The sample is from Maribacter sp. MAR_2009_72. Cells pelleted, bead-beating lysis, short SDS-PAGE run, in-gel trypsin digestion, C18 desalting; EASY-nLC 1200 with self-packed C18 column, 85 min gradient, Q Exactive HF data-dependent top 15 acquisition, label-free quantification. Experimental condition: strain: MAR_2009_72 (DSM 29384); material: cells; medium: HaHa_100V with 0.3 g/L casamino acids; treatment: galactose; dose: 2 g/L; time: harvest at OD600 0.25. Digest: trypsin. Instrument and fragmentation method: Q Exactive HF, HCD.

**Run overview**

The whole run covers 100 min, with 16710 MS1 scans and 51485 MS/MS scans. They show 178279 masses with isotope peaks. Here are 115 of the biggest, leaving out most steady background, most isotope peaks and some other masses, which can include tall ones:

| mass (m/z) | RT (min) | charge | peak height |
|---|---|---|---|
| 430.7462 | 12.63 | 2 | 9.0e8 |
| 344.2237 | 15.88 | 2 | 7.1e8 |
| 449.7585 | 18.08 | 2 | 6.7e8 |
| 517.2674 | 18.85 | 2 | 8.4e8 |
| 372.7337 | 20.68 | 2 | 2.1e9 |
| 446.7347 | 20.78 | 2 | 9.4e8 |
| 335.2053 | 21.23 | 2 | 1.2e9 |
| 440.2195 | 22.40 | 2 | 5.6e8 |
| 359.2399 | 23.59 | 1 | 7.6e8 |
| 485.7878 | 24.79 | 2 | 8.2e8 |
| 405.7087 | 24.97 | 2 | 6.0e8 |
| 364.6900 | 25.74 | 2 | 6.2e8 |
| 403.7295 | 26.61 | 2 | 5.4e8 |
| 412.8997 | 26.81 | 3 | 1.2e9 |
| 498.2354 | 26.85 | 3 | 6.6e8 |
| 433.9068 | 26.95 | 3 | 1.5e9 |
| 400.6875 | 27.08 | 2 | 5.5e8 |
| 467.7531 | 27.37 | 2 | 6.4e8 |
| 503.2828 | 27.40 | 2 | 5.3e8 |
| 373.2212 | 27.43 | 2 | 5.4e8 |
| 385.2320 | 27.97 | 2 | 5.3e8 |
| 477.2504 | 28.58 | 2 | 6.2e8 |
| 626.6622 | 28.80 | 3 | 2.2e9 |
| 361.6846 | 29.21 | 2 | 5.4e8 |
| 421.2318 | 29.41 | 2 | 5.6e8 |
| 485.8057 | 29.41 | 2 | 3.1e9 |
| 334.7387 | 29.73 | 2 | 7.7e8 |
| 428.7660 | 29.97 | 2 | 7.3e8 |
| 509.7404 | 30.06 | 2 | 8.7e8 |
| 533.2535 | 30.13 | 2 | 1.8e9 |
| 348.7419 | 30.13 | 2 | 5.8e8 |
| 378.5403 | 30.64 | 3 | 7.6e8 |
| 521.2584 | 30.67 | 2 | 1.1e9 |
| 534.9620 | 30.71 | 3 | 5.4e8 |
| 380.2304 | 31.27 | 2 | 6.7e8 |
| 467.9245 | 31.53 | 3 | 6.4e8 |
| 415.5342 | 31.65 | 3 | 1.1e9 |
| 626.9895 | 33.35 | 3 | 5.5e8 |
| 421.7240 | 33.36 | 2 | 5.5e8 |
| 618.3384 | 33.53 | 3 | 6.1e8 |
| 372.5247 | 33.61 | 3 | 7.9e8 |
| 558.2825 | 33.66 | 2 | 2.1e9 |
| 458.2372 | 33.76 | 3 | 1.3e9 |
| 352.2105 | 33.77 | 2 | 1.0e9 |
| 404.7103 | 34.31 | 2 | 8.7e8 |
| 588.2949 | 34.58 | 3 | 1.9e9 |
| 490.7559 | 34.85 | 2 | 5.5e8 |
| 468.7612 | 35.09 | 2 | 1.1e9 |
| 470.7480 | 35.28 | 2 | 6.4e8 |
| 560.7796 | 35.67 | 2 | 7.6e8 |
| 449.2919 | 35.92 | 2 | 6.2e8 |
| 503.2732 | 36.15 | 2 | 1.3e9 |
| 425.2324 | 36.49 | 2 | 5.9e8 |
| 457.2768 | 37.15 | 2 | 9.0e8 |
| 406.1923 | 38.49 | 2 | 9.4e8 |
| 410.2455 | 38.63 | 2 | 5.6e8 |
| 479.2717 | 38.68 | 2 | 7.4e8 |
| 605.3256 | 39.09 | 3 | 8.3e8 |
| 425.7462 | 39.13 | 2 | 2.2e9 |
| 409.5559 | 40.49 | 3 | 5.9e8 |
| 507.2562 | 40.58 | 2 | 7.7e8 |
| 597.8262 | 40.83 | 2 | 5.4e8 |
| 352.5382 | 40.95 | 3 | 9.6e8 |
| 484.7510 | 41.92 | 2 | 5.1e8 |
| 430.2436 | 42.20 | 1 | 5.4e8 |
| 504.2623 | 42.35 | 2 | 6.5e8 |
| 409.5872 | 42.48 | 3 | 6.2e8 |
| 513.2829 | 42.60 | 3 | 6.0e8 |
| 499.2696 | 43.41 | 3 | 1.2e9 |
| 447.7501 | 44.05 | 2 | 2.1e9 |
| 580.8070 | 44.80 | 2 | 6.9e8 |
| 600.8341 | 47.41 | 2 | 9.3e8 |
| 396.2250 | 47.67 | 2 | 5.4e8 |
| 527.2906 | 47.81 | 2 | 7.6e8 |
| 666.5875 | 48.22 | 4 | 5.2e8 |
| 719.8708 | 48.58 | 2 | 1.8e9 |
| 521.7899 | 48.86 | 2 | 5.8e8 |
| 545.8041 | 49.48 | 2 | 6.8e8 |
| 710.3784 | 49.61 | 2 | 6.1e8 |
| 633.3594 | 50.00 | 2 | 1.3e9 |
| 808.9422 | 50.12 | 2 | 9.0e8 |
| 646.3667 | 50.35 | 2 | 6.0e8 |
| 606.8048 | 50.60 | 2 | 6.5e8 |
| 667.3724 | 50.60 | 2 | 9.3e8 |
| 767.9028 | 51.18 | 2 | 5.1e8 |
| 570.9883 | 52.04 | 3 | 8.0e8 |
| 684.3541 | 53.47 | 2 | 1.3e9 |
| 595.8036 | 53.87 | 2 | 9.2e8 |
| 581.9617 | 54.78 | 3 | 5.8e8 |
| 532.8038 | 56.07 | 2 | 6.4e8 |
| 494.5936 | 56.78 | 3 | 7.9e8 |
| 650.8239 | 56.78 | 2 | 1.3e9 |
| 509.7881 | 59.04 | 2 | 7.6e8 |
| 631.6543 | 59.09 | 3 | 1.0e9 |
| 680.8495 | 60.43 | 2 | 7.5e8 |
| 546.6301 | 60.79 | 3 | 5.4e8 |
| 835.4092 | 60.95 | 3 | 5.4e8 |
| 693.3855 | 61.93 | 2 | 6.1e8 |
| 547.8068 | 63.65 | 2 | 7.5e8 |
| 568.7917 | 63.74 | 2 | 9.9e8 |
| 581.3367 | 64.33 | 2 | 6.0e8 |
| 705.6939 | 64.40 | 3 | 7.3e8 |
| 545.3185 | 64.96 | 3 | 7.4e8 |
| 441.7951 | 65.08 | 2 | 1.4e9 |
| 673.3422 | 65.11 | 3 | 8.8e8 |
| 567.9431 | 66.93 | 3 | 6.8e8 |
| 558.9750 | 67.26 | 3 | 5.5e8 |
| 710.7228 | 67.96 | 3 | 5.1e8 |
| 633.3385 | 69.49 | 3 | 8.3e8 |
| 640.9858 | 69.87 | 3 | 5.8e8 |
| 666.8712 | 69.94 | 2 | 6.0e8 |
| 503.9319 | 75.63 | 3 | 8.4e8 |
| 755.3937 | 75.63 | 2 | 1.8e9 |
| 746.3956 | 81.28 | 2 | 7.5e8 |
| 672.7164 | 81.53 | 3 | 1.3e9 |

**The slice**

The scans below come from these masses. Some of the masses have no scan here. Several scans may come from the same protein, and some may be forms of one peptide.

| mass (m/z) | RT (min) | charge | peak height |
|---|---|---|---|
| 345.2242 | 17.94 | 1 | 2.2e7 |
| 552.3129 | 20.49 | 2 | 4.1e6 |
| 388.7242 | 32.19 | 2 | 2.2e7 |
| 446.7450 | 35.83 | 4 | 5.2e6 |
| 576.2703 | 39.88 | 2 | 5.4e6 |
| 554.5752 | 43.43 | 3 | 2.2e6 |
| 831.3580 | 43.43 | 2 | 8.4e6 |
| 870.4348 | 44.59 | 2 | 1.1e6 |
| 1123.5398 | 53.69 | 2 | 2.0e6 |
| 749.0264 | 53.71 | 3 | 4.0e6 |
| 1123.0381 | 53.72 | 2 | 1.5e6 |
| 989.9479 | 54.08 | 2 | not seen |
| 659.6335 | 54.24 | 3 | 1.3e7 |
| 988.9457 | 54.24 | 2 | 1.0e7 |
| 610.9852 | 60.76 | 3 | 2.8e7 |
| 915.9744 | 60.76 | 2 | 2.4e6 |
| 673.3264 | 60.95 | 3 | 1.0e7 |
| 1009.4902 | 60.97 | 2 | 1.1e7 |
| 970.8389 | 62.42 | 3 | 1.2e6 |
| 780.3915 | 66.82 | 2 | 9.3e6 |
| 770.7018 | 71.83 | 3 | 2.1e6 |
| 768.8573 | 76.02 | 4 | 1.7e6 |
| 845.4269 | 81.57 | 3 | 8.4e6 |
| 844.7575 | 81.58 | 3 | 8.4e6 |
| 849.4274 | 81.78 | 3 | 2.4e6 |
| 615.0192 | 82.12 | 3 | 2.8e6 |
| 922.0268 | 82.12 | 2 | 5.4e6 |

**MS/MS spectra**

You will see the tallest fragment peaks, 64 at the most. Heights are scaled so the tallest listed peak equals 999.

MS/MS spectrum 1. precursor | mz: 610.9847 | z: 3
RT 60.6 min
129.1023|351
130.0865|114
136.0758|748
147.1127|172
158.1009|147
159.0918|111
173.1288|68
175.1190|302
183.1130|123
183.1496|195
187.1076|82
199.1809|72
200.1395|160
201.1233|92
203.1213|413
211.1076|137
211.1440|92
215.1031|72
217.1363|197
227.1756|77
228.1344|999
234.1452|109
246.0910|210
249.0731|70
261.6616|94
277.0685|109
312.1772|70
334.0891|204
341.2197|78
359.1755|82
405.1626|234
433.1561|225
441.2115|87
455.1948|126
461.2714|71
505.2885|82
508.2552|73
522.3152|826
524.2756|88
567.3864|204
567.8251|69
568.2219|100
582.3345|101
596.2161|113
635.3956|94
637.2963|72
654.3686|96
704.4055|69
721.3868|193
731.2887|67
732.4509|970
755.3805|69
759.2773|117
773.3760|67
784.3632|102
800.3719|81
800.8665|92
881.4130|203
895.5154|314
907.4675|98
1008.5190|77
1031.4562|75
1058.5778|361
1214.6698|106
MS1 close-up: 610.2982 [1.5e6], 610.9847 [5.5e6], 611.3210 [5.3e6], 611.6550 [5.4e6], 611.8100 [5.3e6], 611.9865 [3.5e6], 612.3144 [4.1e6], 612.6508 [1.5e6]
First choice: TLHVLASVEPFEFEGR
Probability correct: 0.90
Ion assignments:
y1	175.1190
y4	508.2552
y5	637.2963
y6	784.3632
y7	881.4130
y7^2	441.2115
b6	635.3956
b7-18	704.4055

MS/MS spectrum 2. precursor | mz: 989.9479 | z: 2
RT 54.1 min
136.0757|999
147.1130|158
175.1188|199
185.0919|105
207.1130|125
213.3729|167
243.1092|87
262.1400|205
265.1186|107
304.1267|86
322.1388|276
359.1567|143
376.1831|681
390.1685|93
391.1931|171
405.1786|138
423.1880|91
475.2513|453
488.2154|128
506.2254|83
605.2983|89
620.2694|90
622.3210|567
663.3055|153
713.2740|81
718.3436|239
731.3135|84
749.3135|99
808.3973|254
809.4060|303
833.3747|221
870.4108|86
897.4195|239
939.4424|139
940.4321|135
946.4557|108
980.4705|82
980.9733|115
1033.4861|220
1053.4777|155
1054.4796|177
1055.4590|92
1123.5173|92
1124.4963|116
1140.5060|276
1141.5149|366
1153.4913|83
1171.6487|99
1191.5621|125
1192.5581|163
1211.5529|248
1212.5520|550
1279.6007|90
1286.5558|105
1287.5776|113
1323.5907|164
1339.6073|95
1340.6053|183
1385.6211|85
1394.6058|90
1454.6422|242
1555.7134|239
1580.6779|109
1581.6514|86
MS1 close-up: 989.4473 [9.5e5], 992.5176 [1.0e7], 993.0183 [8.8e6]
First choice: TGYTTNQASNMWFVNDK as its M+2 isotope
Probability correct: 0.75
Other candidates: TGYTTNQASN(deam)MWFVNDK as its M+1 isotope, probability 0.15
The extra dalton could be deamidation or an isotope peak.
Ion assignments (first sequence):
y1	147.1130
y2	262.1400
y3	376.1831
y4	475.2513
y5	622.3210
y6	808.3973
y7	939.4424
y8	1053.4777
y9	1140.5060
y10	1211.5529
y11	1339.6073
b3	322.1388
b4	423.1880
y3-17	359.1567
y5-17	605.2983
b3-18	304.1267
b4-18	405.1786
b5-18	506.2254
b6-18	620.2694
b7-17	749.3135
int NQ	243.1092
int YT	265.1186
Imm-Y	136.0757
y6 M+1	809.4060
y8 M+1	1054.4796
y9 M+1	1141.5149
y10 M+1	1212.5520
y11 M+1	1340.6053

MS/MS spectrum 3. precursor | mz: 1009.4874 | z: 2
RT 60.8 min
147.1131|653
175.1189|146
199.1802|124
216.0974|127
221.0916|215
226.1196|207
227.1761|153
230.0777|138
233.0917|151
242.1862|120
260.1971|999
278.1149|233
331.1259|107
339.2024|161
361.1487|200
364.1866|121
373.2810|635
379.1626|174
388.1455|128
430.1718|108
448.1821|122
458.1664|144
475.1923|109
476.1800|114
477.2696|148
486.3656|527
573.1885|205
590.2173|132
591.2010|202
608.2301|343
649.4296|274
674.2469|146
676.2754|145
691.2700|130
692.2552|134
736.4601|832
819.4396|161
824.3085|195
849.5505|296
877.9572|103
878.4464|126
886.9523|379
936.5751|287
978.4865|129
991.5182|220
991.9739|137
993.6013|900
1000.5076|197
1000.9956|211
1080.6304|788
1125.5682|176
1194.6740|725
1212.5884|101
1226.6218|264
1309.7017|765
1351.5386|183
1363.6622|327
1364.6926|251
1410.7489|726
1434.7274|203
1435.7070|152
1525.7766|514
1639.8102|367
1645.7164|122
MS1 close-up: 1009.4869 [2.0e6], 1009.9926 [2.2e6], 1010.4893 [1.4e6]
First choice: YGGTNDTDNSGSISYLIIK
Probability correct: 0.99
Ion assignments:
y1	147.1131
y2	260.1971
y3	373.2810
y4	486.3656
y5	649.4296
y6	736.4601
y7	849.5505
y8	936.5751
y9	993.6013
y10	1080.6304
y11	1194.6740
y12	1309.7017
y13	1410.7489
y14	1525.7766
y15	1639.8102
b2	221.0916
b3	278.1149
b4	379.1626
b6	608.2301
b8	824.3085
b16	1645.7164
y2-18	242.1862
b4-18	361.1487
b5-18	475.1923
b5-17	476.1800
b6-18	590.2173
b6-17	591.2010
b7-18	691.2700
b7-17	692.2552
b14-18	1351.5386
int LI-28	199.1802
int TN	216.0974
int LI	227.1761
int ND	230.0777
int TND	331.1259
int ISY	364.1866
int GTND	388.1455
int ISYL	477.2696

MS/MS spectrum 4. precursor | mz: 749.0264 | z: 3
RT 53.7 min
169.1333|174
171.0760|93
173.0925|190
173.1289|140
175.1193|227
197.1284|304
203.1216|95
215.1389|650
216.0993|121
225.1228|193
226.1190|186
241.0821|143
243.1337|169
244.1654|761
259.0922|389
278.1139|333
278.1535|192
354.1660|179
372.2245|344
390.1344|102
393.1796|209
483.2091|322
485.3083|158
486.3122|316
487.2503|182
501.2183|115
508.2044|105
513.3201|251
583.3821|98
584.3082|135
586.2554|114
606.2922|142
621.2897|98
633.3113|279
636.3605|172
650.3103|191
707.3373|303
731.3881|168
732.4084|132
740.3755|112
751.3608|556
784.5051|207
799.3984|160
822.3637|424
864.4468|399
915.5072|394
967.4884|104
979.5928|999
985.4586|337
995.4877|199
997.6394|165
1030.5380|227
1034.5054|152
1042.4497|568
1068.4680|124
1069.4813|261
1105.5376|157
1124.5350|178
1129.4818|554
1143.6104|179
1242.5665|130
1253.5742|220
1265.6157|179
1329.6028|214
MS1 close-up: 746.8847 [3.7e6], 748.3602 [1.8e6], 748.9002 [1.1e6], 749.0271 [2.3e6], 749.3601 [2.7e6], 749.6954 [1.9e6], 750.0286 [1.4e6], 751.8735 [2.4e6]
First choice: ATSGATLTNVSLSGYDTNVDMK
Probability correct: 0.90
Ion assignments:
y2	278.1535
y3	393.1796
y5	606.2922
y6	707.3373
y7	822.3637
y9	1042.4497
y10	1129.4818
y11	1242.5665
y12	1329.6028
b2	173.0925
b7-18	584.3082
b9-18	799.3984
int SGA	216.0993

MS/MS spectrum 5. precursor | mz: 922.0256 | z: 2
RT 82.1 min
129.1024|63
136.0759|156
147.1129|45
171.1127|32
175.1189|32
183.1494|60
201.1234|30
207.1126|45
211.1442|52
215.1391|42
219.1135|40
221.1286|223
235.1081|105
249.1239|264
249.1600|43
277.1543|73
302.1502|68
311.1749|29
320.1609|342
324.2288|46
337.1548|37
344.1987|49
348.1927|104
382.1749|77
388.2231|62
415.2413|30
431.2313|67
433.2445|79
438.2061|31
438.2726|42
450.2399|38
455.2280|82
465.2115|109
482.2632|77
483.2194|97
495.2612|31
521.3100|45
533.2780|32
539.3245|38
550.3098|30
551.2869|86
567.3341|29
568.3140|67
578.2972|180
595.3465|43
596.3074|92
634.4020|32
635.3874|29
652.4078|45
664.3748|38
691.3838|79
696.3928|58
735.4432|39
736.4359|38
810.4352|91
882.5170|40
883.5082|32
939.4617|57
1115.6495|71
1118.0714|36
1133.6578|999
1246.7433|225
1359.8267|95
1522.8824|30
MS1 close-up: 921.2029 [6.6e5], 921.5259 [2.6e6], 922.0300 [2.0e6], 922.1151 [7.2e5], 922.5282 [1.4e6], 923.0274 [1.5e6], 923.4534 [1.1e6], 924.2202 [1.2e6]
First choice: TFAYLLPILNTLTFSK as its M+1 isotope
Probability correct: 0.99
Ion assignments:
y1	147.1129
y4	482.2632
y5	595.3465
y6	696.3928
y7	810.4352
y10	1133.6578
y10^2	567.3341
y11	1246.7433
y12	1359.8267
y13	1522.8824
b2	249.1239
b3	320.1609
b4	483.2194
b5	596.3074
y1-18	129.1024
y10-18	1115.6495
b3-18	302.1502
b4-18	465.2115
b5-18	578.2972
b6-18	691.3838
a2	221.1286
a4	455.2280
a5	568.3140
int LP-28	183.1494
int AY-28	207.1126
int LP	211.1442
int TL	215.1391
int FA	219.1135
int AY	235.1081
int YL-28	249.1600
int YL	277.1543
int LLP	324.2288
int AYL	348.1927
int FAY	382.1749
int PILN	438.2726
int FAYL	495.2612
int PILNTL	652.4078
Imm-Y	136.0759

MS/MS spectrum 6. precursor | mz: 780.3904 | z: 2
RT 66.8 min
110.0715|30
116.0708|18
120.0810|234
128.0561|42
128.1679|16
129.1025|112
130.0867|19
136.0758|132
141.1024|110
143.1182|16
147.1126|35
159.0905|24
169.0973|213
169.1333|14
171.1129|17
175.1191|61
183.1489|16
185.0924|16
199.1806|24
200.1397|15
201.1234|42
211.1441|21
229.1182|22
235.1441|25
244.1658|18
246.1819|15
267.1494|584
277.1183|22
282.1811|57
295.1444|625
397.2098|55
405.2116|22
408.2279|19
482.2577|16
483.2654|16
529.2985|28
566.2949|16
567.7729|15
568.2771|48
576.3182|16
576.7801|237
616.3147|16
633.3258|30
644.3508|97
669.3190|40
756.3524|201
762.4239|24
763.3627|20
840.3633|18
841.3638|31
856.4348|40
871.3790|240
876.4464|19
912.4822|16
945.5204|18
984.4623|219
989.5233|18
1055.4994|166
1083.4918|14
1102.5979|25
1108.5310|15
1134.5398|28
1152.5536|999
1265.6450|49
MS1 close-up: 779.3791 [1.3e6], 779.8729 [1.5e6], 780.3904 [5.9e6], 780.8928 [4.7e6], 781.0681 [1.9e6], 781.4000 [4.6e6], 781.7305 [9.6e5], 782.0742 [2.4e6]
First choice: FFIPAIDSTYTER
Probability correct: 0.99
Ion assignments:
y1	175.1191
y3	405.2116
y4	568.2771
y5	669.3190
y6	756.3524
y7	871.3790
y8	984.4623
y9	1055.4994
y10	1152.5536
y10^2	576.7801
y11	1265.6450
y11^2	633.3258
b2	295.1444
b3	408.2279
b5	576.3182
y10-18	1134.5398
y10-18^2	567.7729
a2	267.1494
int PA-28	141.1024
int PA	169.0973
int IP-28	183.1489
int ID-28	201.1234
int IP	211.1441
int ID	229.1182
int IPA	282.1811
int PAID	397.2098
Imm-F	120.0810
Imm-Y	136.0758

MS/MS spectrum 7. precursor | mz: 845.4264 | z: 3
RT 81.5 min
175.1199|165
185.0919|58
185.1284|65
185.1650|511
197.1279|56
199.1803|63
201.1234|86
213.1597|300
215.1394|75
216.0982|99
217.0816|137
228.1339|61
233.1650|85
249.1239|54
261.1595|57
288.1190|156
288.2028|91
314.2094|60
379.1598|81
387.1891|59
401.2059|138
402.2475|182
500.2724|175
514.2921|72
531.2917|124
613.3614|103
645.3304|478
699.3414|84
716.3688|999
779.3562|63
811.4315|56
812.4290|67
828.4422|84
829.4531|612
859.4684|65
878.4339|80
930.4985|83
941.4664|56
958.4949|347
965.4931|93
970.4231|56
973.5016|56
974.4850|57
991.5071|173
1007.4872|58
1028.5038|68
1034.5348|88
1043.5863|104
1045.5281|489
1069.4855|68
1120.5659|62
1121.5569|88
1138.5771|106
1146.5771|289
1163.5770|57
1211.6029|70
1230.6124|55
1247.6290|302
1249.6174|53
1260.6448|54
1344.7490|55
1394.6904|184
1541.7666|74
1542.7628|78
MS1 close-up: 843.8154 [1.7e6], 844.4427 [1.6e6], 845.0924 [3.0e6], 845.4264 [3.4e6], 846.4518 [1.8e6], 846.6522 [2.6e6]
First choice: LVTDAITNYFFTTSEIANENLR as its M+2 isotope
Probability correct: 0.99
Ion assignments:
y1	175.1199
y2	288.2028
y3	402.2475
y4	531.2917
y5	645.3304
y6	716.3688
y7	829.4531
y8	958.4949
y9	1045.5281
y10	1146.5771
y11	1247.6290
y12	1394.6904
y13	1541.7666
b2	213.1597
b3	314.2094
b5	500.2724
b6	613.3614
b8	828.4422
b9	991.5071
b10	1138.5771
y6-17	699.3414
y7-17	812.4290
y8-17	941.4664
y9-17	1028.5038
y11-17	1230.6124
b9-18	973.5016
b9-17	974.4850
b10-18	1120.5659
b10-17	1121.5569
a2	185.1650
int AI	185.1284
int IT-18	197.1279
int VT	201.1234
int IT	215.1394
int TN	216.0982
int TD	217.0816
int NL	228.1339
int FT	249.1239
int TDA	288.1190
int TNY	379.1598
int VTDA	387.1891
int TDAI	401.2059
y13 M+1	1542.7628

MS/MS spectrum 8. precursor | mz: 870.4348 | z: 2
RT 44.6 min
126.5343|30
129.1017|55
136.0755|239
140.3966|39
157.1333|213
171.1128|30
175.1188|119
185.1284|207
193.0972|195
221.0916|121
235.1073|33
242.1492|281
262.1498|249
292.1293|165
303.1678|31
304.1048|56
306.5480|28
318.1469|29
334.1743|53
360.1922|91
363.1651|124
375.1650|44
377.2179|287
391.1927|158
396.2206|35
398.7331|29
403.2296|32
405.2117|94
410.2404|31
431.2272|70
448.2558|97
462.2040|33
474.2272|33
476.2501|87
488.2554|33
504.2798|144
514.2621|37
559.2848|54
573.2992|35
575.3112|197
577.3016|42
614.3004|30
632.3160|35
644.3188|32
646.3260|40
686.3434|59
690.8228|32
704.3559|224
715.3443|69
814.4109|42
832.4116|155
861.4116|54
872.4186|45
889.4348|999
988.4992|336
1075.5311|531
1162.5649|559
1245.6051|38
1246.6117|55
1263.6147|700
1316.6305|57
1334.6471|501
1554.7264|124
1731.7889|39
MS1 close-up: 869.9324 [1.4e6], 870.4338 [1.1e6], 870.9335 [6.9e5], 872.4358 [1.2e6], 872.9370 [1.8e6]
First choice: no peptide assigned
Several fragments fit a peptide of similar m/z: ALGYATSSVGQEALESR, 2+, precursor 869.93. Ions: y1 175.1188, b2 185.1284, b3 242.1492, y2 262.1498, y3 391.1927, b4 405.2117, b5 476.2501, y4 504.2798, y5 575.3112, b6 577.3016, y6 704.3559, y7 832.4116, y8 889.4348, y9 988.4992, y10 1075.5311, y11 1162.5649, y12 1263.6147, y13 1334.6471

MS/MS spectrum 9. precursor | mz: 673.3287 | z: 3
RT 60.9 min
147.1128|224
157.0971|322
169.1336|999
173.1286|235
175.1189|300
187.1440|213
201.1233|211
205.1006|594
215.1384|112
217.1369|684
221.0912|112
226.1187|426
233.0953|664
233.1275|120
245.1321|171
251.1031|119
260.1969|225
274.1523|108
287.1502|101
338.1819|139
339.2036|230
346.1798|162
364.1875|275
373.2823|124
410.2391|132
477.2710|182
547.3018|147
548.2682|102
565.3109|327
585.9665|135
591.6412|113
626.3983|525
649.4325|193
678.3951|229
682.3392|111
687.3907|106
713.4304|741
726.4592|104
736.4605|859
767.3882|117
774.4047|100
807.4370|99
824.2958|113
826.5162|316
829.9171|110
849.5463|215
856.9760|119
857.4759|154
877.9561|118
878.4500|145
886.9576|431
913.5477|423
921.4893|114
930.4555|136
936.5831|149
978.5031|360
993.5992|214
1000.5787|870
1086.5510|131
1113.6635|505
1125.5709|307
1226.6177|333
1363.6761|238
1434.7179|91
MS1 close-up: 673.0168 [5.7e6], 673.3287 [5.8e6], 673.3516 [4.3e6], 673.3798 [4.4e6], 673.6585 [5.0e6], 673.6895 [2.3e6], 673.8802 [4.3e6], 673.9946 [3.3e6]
The same neutral mass as scan 3, at another charge and at about the same time. Shared peaks include that scan's y1, y2, y3, y5, y6, y7, y8 and y9.
First choice: YGGTNDTDNSGSISYLIIK
Probability correct: 0.99
Ion assignments:
y1	147.1128
y2	260.1969
y3	373.2823
y3^2	187.1440
y5	649.4325
y6	736.4605
y7	849.5463
y8	936.5831
y9	993.5992
b2	221.0912
b8	824.2958

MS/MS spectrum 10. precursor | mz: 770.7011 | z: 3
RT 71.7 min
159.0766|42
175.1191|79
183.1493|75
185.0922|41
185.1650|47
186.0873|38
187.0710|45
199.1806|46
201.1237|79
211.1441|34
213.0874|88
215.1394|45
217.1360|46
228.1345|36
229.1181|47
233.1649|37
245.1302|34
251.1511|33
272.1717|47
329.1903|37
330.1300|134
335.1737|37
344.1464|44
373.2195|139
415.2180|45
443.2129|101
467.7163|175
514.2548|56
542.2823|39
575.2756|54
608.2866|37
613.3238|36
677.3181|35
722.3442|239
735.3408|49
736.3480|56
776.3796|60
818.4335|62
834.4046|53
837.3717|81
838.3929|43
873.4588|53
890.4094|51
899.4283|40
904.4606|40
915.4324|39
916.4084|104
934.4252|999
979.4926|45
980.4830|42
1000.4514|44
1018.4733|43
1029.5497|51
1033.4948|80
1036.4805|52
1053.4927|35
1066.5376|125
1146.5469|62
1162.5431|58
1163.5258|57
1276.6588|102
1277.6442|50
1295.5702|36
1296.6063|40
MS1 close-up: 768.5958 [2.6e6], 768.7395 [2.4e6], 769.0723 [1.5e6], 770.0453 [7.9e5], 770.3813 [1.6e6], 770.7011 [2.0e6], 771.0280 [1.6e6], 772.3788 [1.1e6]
First choice: no reliable match

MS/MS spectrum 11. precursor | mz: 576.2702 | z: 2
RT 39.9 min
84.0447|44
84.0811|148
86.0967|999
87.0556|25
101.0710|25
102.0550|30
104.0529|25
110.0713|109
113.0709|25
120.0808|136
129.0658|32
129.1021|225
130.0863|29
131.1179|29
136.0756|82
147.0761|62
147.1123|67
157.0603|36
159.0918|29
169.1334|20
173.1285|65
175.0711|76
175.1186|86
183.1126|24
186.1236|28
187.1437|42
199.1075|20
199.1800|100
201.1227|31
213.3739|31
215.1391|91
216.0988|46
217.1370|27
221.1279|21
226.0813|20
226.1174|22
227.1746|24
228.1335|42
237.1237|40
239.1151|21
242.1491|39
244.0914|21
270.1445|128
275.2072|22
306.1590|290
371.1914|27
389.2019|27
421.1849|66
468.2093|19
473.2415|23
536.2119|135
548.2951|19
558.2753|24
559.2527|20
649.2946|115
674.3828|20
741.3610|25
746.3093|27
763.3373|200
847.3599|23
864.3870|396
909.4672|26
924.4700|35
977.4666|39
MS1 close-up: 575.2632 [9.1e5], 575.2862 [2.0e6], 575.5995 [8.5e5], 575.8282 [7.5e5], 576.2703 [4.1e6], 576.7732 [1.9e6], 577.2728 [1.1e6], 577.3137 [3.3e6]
First choice: SSITNLDDMR
Probability correct: 0.99
From: Efflux RND transporter permease subunit (V1I91_10610, A0ABU7IU69, Maribacter cobaltidurans)
Ion assignments:
y1	175.1186
y2	306.1590
y3	421.1849
y4	536.2119
y5	649.2946
y6	763.3373
y7	864.3870
y8	977.4666
b2	175.0711
b4	389.2019
y6-17	746.3093
y7-17	847.3599
b2-18	157.0603
b3-18	270.1445
b4-18	371.1914
a2	147.0761
int SI-28	173.1285
int SI-18	183.1126
int IT-28	187.1437
int SI	201.1227
int IT	215.1391
int TN	216.0988
int NL	228.1335
Imm-L/I	86.0967
Imm-N	87.0556
Imm-M	104.0529

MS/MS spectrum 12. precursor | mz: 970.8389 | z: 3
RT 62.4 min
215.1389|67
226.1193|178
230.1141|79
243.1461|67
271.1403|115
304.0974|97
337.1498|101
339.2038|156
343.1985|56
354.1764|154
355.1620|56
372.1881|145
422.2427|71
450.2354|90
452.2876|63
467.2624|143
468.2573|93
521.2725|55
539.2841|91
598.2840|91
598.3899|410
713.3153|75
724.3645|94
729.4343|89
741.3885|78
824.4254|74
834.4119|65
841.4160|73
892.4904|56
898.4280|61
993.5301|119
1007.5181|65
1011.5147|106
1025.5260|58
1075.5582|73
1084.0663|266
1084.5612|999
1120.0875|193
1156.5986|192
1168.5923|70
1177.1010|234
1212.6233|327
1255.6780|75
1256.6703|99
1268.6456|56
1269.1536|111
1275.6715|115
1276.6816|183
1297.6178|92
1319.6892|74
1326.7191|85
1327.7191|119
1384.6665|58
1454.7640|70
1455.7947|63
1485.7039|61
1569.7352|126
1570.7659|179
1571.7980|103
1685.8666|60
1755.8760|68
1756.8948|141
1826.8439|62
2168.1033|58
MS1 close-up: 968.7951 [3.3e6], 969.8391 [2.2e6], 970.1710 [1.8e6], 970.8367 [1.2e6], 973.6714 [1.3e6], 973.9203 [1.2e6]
First choice: GNVTLANAPGTGVADDKAVYTYMPQIIK as its M+3 isotope
Probability correct: 0.45
Other candidates: GNVTLAN(deam)APGTGVADDKAVYTYMPQIIK as its M+2 isotope, probability 0.45
The extra dalton could be deamidation or an isotope peak.
Ion assignments (first sequence):
y5	598.3899
y6	729.4343
y7	892.4904
y8	993.5301
y9	1156.5986
y10	1255.6780
y11	1326.7191
y15	1755.8760
y20^2	1084.0663
y24^2	1268.6456
b3	271.1403
b4	372.1881
b8	741.3885
y14-17^2	834.4119
y20-17^2	1075.5582
b4-18	354.1764
b4-17	355.1620
b5-18	467.2624
b6-17	539.2841
b8-17	724.3645
a3	243.1461
int APG	226.1193
int PQI	339.2038
int PQII	452.2876
y20^2 M+1	1084.5612
y10 M+1	1256.6703
y24^2 M+1	1269.1536
y11 M+1	1327.7191

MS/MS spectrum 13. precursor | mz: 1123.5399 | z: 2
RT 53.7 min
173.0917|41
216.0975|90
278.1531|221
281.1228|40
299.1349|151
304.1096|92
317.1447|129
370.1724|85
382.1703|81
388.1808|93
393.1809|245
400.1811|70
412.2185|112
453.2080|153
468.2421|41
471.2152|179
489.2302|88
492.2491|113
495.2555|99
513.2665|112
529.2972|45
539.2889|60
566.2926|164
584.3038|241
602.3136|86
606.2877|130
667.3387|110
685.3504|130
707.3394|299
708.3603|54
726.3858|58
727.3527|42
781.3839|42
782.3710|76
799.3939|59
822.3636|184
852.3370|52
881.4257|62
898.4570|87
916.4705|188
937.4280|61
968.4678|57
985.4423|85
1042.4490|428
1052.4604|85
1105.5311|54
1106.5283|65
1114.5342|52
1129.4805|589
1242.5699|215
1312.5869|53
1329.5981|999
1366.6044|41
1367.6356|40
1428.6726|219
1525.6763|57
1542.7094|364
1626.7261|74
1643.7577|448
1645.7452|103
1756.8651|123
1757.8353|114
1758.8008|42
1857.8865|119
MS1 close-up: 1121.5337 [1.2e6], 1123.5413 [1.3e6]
First choice: ATSGATLTNVSLSGYDTNVDMK as its M+1 isotope
Probability correct: 0.99
Ion assignments:
y2	278.1531
y3	393.1809
y4	492.2491
y5	606.2877
y6	707.3394
y7	822.3636
y9	1042.4490
y10	1129.4805
y11	1242.5699
y12	1329.5981
y13	1428.6726
y14	1542.7094
y15	1643.7577
y17	1857.8865
b2	173.0917
b4	317.1447
b5	388.1808
b6	489.2302
b7	602.3136
b10	916.4705
y14-17	1525.6763
y15-17	1626.7261
b4-18	299.1349
b5-18	370.1724
b6-18	471.2152
b7-18	584.3038
b8-18	685.3504
b9-18	799.3939
b10-18	898.4570
p-17^2	1114.5342
int TN	216.0975

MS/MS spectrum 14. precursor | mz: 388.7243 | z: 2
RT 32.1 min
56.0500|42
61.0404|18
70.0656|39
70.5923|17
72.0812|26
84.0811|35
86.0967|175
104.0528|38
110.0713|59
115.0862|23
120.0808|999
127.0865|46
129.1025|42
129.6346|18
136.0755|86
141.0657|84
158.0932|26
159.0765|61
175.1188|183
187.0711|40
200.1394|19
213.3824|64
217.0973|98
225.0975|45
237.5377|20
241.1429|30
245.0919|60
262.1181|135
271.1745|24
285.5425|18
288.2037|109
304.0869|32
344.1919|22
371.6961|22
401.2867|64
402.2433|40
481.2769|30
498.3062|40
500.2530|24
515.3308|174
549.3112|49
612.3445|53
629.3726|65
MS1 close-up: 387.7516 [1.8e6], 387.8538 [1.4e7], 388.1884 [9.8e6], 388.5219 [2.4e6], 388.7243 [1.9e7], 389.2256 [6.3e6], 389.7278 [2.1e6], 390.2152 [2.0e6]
First choice: FVGGQIR
Probability correct: 0.35
Other candidates: other, probability 0.65
From: RND transporter (CJ263_03210, A0A223V2S6, Maribacter cobaltidurans), if the peptide is right
Ion assignments:
y1	175.1188
y2	288.2037
y6	629.3726
y1-17	158.0932
y2-17	271.1745
y6-17	612.3445
Imm-V	72.0812
Imm-L/I	86.0967
Imm-F	120.0808

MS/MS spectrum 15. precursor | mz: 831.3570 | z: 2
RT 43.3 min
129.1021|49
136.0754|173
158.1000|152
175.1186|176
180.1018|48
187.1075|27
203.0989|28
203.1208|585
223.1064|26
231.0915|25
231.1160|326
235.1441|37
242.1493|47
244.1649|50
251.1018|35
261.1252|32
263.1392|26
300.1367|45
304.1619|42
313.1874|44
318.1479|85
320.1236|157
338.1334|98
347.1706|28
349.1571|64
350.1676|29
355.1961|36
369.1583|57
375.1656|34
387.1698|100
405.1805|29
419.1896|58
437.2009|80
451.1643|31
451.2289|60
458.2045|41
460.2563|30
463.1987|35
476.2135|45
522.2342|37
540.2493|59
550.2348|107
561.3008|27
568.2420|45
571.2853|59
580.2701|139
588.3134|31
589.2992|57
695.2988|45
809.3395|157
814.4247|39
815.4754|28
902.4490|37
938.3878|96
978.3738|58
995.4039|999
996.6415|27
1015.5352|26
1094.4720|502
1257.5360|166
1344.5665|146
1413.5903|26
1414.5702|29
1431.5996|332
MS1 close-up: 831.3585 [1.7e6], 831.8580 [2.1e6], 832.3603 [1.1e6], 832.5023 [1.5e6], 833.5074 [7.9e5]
First choice: MVSSYVGENDEFER
Probability correct: 0.99
From: 3-oxoacid CoA-transferase subunit A (SAMN05192540_1243, A0A1H4LBM7, Maribacter dokdonensis)
Ion assignments:
y1	175.1186
y2	304.1619
y3	451.2289
y4	580.2701
y5	695.2988
y6	809.3395
y7	938.3878
y8	995.4039
y9	1094.4720
y10	1257.5360
y11	1344.5665
y12	1431.5996
b2	231.1160
b3	318.1479
b4	405.1805
b5	568.2420
y8-17	978.3738
y12-18	1413.5903
y12-17	1414.5702
b3-18	300.1367
b4-18	387.1698
b5-18	550.2348
a2	203.1208
a5	540.2493
int VS	187.1075
int SY-28	223.1064
int YV-28	235.1441
int SY	251.1018
int YV	263.1392
int SSY-18	320.1236
int SSY	338.1334
int SYV	350.1676
int VSSY	437.2009
Imm-Y	136.0754

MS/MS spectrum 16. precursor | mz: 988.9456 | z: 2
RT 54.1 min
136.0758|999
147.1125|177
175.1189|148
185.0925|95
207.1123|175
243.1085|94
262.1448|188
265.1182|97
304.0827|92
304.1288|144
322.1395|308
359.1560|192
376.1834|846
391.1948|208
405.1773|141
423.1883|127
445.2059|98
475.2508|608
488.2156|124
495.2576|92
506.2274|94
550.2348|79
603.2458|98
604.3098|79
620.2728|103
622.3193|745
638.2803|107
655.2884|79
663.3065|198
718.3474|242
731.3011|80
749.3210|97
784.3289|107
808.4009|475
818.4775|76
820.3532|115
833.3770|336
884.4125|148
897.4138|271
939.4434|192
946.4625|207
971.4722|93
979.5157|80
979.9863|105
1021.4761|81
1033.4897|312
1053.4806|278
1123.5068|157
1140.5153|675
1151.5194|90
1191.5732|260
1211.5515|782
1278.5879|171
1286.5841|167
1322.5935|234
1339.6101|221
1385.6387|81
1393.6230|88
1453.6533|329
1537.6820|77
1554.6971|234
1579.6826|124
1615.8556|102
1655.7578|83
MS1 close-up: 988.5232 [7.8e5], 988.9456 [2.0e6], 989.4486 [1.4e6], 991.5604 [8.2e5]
First choice: TGYTTNQASNMWFVNDK
Probability correct: 0.99
Ion assignments:
y1	147.1125
y3	376.1834
y4	475.2508
y5	622.3193
y6	808.4009
y7	939.4434
y8	1053.4806
y9	1140.5153
y10	1211.5515
y11	1339.6101
y12	1453.6533
y13	1554.6971
y14	1655.7578
b3	322.1395
b4	423.1883
b6	638.2803
y3-17	359.1560
y5-18	604.3098
y11-17	1322.5935
y13-17	1537.6820
b3-18	304.1288
b4-18	405.1773
b5-18	506.2274
b6-18	620.2728
b8-17	820.3532
int NQ	243.1085
int YT	265.1182
int TTNQ	445.2059
Imm-Y	136.0758
Looks chimeric with: AYPDAHELPEYVGEDSGTSLDNNVSER, 3+, precursor 988.78. Ions: y1 175.1189, y3 391.1948, b6 655.2884, y6 718.3474, b7 784.3289, y7 833.3770, b8 897.4138, y8 946.4625, y9 1033.4897, b10 1123.5068, y12 1278.5879, b12 1385.6387, y13 1393.6230, y15 1579.6826

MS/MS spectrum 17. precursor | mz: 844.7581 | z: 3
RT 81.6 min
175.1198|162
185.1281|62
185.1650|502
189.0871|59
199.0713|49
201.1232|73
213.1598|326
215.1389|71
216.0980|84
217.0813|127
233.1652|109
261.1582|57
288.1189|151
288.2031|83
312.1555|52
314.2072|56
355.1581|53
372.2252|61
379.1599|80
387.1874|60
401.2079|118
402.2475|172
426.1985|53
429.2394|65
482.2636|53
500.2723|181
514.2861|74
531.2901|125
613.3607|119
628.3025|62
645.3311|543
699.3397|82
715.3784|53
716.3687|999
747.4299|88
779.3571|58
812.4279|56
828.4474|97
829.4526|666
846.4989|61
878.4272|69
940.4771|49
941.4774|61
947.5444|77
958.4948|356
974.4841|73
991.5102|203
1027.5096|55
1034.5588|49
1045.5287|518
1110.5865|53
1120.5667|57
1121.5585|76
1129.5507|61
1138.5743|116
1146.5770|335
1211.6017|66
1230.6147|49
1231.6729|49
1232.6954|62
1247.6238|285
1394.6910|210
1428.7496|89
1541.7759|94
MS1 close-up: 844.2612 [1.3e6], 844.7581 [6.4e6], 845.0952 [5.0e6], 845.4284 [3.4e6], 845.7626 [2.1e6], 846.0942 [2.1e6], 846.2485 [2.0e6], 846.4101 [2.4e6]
First choice: LVTDAITNYFFTTSEIANENLR
Probability correct: 0.99
Ion assignments:
y1	175.1198
y2	288.2031
y3	402.2475
y4	531.2901
y5	645.3311
y6	716.3687
y7	829.4526
y8	958.4948
y9	1045.5287
y10	1146.5770
y11	1247.6238
y12	1394.6910
b2	213.1598
b3	314.2072
b4	429.2394
b5	500.2723
b6	613.3607
b8	828.4474
b9	991.5102
b10	1138.5743
y5-17	628.3025
y6-17	699.3397
y7-17	812.4279
y8-18	940.4771
y8-17	941.4774
y9-18	1027.5096
y10-17	1129.5507
b5-18	482.2636
b9-17	974.4841
b10-18	1120.5667
b10-17	1121.5585
a2	185.1650
a10	1110.5865
int AI	185.1281
int TS	189.0871
int TD-18	199.0713
int VT	201.1232
int IT	215.1389
int TN	216.0980
int TD	217.0813
int TDA	288.1189
int TNY	379.1599
int VTDA	387.1874

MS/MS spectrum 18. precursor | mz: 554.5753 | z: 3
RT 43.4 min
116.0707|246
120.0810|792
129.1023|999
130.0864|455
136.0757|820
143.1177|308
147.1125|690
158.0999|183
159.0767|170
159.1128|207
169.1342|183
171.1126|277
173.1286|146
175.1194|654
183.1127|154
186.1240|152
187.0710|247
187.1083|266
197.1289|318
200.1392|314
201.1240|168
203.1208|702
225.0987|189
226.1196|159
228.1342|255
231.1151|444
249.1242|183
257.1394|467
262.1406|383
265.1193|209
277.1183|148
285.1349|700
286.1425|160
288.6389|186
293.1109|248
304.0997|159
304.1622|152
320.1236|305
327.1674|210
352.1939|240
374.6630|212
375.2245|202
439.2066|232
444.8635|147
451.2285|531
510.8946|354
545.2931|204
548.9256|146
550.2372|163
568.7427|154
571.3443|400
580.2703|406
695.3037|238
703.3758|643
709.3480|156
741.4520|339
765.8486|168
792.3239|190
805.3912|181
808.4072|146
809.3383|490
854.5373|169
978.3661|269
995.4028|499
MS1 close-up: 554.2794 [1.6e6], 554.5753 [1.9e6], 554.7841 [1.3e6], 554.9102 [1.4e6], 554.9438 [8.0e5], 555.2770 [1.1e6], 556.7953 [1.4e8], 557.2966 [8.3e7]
Same neutral mass as scan 15, in a different charge state and at about the same time. Recurring here: scan 15's b2, y1, y2, y3, y4, y5, y6 and y8.
First choice: MVSSYVGENDEFER
Probability correct: 0.99
From: 3-oxoacid CoA-transferase subunit A (SAMN05192540_1243, A0A1H4LBM7, Maribacter dokdonensis)
Ion assignments:
y1	175.1194
y2	304.1622
y3	451.2285
y3^2	226.1196
y4	580.2703
y5	695.3037
y6	809.3383
y8	995.4028
y13^2	765.8486
y13^3	510.8946
b2	231.1151
y6-17	792.3239
y8-17	978.3661
b5-18	550.2372
a2	203.1208
Imm-F	120.0810
Imm-Y	136.0757

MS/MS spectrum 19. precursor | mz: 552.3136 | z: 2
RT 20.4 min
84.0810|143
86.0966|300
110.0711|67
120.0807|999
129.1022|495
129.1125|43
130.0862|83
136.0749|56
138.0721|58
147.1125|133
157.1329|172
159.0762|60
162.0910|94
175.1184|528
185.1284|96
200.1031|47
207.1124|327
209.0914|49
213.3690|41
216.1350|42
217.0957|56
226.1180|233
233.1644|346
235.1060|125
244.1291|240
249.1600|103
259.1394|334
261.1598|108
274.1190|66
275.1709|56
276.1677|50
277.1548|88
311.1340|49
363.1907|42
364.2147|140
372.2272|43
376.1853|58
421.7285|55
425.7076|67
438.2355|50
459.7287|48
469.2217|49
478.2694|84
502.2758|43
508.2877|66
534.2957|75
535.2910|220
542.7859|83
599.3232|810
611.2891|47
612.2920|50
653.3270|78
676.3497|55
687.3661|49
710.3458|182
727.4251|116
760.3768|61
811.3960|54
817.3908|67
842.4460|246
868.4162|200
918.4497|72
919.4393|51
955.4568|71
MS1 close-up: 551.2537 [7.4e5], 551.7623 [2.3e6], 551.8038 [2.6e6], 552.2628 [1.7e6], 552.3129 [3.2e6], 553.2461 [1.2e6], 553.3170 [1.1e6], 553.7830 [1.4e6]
First choice: not identified

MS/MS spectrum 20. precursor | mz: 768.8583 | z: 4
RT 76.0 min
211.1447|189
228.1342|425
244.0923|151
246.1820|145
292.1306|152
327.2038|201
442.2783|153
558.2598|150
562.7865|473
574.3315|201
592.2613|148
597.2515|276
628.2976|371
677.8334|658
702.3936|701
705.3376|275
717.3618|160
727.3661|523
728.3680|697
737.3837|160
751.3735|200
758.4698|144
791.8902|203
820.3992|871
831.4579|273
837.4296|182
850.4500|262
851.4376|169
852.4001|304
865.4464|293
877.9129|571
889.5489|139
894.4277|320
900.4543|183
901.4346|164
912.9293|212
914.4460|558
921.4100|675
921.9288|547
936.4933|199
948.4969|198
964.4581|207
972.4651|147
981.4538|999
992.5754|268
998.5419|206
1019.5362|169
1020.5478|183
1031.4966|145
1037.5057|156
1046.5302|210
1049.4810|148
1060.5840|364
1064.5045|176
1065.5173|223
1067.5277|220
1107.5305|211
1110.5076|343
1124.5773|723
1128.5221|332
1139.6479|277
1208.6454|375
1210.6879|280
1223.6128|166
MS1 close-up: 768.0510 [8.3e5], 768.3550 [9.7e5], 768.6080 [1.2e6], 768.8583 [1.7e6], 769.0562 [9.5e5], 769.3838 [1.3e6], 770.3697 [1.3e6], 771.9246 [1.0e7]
First choice: SGFYHLFEFTSN(deam)GEVVMPYEQEFRR as its M+2 isotope
Probability correct: 0.90
Ion assignments:
y8^2	562.7865
y9^2	628.2976
y10^2	677.8334
y11^2	727.3661
y12^2	791.8902
y13^2	820.3992
y14^2	877.9129
b3	292.1306
b5	592.2613
b6	705.3376
b7	852.4001
b8	981.4538
b9	1128.5221
y8-17	1107.5305
y15-17^2	912.9293
b9-18	1110.5076

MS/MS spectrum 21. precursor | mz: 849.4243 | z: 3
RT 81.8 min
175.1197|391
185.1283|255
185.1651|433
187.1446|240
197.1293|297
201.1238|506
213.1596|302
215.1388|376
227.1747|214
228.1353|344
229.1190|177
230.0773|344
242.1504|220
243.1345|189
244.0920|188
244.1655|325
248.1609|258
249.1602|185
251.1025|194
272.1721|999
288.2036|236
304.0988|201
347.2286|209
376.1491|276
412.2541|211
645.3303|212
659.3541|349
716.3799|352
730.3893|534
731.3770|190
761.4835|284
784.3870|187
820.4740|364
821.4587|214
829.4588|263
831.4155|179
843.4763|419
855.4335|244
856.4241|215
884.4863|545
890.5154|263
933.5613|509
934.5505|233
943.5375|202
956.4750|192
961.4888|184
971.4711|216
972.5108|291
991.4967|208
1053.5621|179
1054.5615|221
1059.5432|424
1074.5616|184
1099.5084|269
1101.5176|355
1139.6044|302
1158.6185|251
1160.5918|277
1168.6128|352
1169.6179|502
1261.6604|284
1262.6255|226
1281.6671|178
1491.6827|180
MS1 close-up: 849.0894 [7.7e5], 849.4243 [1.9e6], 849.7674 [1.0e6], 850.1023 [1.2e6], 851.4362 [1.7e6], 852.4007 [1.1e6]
Against scan 17, this peptide measures about 14.00 Da heavier. Recurring here: that scan's b2, b9, y1 and y2. Moved by the same mass: scan 17's y8 to 972.5108, y9 to 1059.5432, y10 to 1160.5918.
First choice: LVTDAITNYFFTTSEIANE(me)NLR
Probability correct: 0.65
Other candidates: LVTDAITNYFFTTSE(me)IANENLR, probability 0.15; other, probability 0.20
Same sequence; the site is what is uncertain.
Ion assignments (first sequence):
y1	175.1197
y2	288.2036
y5	659.3541
y6	730.3893
y7	843.4763
y8	972.5108
y9	1059.5432
y10	1160.5918
y11	1261.6604
b2	213.1596
b9	991.4967
a2	185.1651

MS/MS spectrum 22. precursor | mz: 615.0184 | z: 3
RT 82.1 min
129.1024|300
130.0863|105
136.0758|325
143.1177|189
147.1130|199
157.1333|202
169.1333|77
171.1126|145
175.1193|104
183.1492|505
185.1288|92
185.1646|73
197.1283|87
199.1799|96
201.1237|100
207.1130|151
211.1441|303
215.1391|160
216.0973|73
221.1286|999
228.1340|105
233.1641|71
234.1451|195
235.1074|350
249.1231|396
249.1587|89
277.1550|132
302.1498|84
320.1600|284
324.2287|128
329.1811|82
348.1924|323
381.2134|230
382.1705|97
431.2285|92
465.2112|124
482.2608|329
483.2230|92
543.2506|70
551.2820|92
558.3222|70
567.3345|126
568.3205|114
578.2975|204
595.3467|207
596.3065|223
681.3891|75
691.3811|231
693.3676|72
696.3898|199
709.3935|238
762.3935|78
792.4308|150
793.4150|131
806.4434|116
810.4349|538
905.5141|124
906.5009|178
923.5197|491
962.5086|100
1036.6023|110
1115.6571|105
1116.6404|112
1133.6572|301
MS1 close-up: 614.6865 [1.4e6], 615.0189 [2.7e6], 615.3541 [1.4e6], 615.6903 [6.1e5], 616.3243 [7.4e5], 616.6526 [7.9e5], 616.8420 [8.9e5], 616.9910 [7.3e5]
First choice: TFAYLLPILNTLTFSK as its M+1 isotope
Probability correct: 0.99
Ion assignments:
y1	147.1130
y2	234.1451
y3	381.2134
y4	482.2608
y5	595.3467
y6	696.3898
y7	810.4349
y8	923.5197
y9	1036.6023
y10	1133.6572
y10^2	567.3345
b2	249.1231
b3	320.1600
b4	483.2230
b5	596.3065
b6	709.3935
b7	806.4434
y1-18	129.1024
y1-17	130.0863
y7-18	792.4308
y7-17	793.4150
y8-18	905.5141
y8-17	906.5009
y10-18^2	558.3222
b3-18	302.1498
b4-18	465.2112
b5-18	578.2975
b6-18	691.3811
a2	221.1286
int LP-28	183.1492
int TL-18	197.1283
int AY-28	207.1130
int LP	211.1441
int TL	215.1391
int NT	216.0973
int LN	228.1340
int AY	235.1074
int YL-28	249.1587
int YL	277.1550
int LLP	324.2287
int LNT	329.1811
int AYL	348.1924
Imm-Y	136.0758

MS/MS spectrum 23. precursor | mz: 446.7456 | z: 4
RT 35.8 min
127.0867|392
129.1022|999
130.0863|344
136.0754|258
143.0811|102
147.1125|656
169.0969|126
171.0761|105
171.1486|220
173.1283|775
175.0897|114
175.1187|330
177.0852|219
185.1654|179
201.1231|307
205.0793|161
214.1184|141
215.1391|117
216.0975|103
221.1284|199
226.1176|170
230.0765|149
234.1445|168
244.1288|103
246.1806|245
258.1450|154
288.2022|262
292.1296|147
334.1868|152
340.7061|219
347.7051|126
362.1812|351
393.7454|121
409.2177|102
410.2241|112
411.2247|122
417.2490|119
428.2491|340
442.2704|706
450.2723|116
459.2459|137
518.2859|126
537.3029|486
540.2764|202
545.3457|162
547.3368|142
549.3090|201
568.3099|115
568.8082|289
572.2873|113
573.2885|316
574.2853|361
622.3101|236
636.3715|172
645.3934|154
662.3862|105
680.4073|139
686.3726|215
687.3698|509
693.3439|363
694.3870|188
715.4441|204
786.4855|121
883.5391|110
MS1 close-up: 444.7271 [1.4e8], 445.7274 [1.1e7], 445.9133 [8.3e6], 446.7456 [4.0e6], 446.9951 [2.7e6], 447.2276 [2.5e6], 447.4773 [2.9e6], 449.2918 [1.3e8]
First choice: LKDISDNDPAGIKEIR
Probability correct: 0.90
From: Efflux RND transporter permease subunit (V1I91_10610, A0ABU7IU69, Maribacter cobaltidurans)
Ion assignments:
y1	175.1187
y2	288.2022
y3	417.2490
y4	545.3457
y6	715.4441
y7	786.4855
y7^2	393.7454
y8	883.5391
y8^2	442.2704

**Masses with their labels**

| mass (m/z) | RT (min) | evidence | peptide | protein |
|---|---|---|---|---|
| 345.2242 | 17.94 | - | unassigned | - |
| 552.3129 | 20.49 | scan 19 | unassigned | - |
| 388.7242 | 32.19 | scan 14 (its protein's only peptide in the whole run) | FVGGQIR (only a guess) | RND transporter (A0A223V2S6), if the peptide is right (rests on one peptide) |
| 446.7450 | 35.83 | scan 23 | LKDISDNDPAGIKEIR | Efflux RND transporter permease subunit (A0ABU7IU69) |
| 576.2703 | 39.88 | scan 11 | SSITNLDDMR | Efflux RND transporter permease subunit (A0ABU7IU69) |
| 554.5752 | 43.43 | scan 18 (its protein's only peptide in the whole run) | MVSSYVGENDEFER | 3-oxoacid CoA-transferase subunit A (A0A1H4LBM7) (rests on one peptide) |
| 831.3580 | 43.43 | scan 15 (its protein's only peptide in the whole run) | MVSSYVGENDEFER | 3-oxoacid CoA-transferase subunit A (A0A1H4LBM7) (rests on one peptide) |
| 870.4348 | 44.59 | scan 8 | unassigned | - |
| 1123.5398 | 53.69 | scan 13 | ATSGATLTNVSLSGYDTNVDMK as its M+1 isotope | - |
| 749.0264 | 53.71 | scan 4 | ATSGATLTNVSLSGYDTNVDMK | - |
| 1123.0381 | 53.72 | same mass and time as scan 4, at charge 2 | ATSGATLTNVSLSGYDTNVDMK | - |
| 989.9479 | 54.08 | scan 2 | TGYTTNQASNMWFVNDK as its M+2 isotope (uncertain) | - |
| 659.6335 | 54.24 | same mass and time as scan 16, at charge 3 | TGYTTNQASNMWFVNDK | - |
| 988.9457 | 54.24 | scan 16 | TGYTTNQASNMWFVNDK | - |
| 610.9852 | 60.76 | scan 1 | TLHVLASVEPFEFEGR | - |
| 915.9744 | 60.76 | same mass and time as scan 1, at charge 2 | TLHVLASVEPFEFEGR | - |
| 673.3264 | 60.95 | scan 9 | YGGTNDTDNSGSISYLIIK | - |
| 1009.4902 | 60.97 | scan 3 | YGGTNDTDNSGSISYLIIK | - |
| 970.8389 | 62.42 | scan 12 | GNVTLANAPGTGVADDKAVYTYMPQIIK as its M+3 isotope (uncertain) | - |
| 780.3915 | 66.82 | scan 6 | FFIPAIDSTYTER | - |
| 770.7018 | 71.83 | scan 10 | unassigned | - |
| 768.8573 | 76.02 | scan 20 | SGFYHLFEFTSN(deam)GEVVMPYEQEFRR as its M+2 isotope | - |
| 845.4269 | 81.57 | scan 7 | LVTDAITNYFFTTSEIANENLR as its M+2 isotope | - |
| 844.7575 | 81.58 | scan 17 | LVTDAITNYFFTTSEIANENLR | - |
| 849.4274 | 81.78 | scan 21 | LVTDAITNYFFTTSEIANE(me)NLR (site uncertain) | - |
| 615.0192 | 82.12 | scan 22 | TFAYLLPILNTLTFSK as its M+1 isotope | - |
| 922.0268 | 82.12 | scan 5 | TFAYLLPILNTLTFSK as its M+1 isotope | - |

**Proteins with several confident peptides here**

- Scans 11 and 23: 2 peptides of Efflux RND transporter permease subunit (V1I91_10610, A0ABU7IU69, Maribacter cobaltidurans). These scans cover residues 712-727 and 779-788 of its 1091 residues.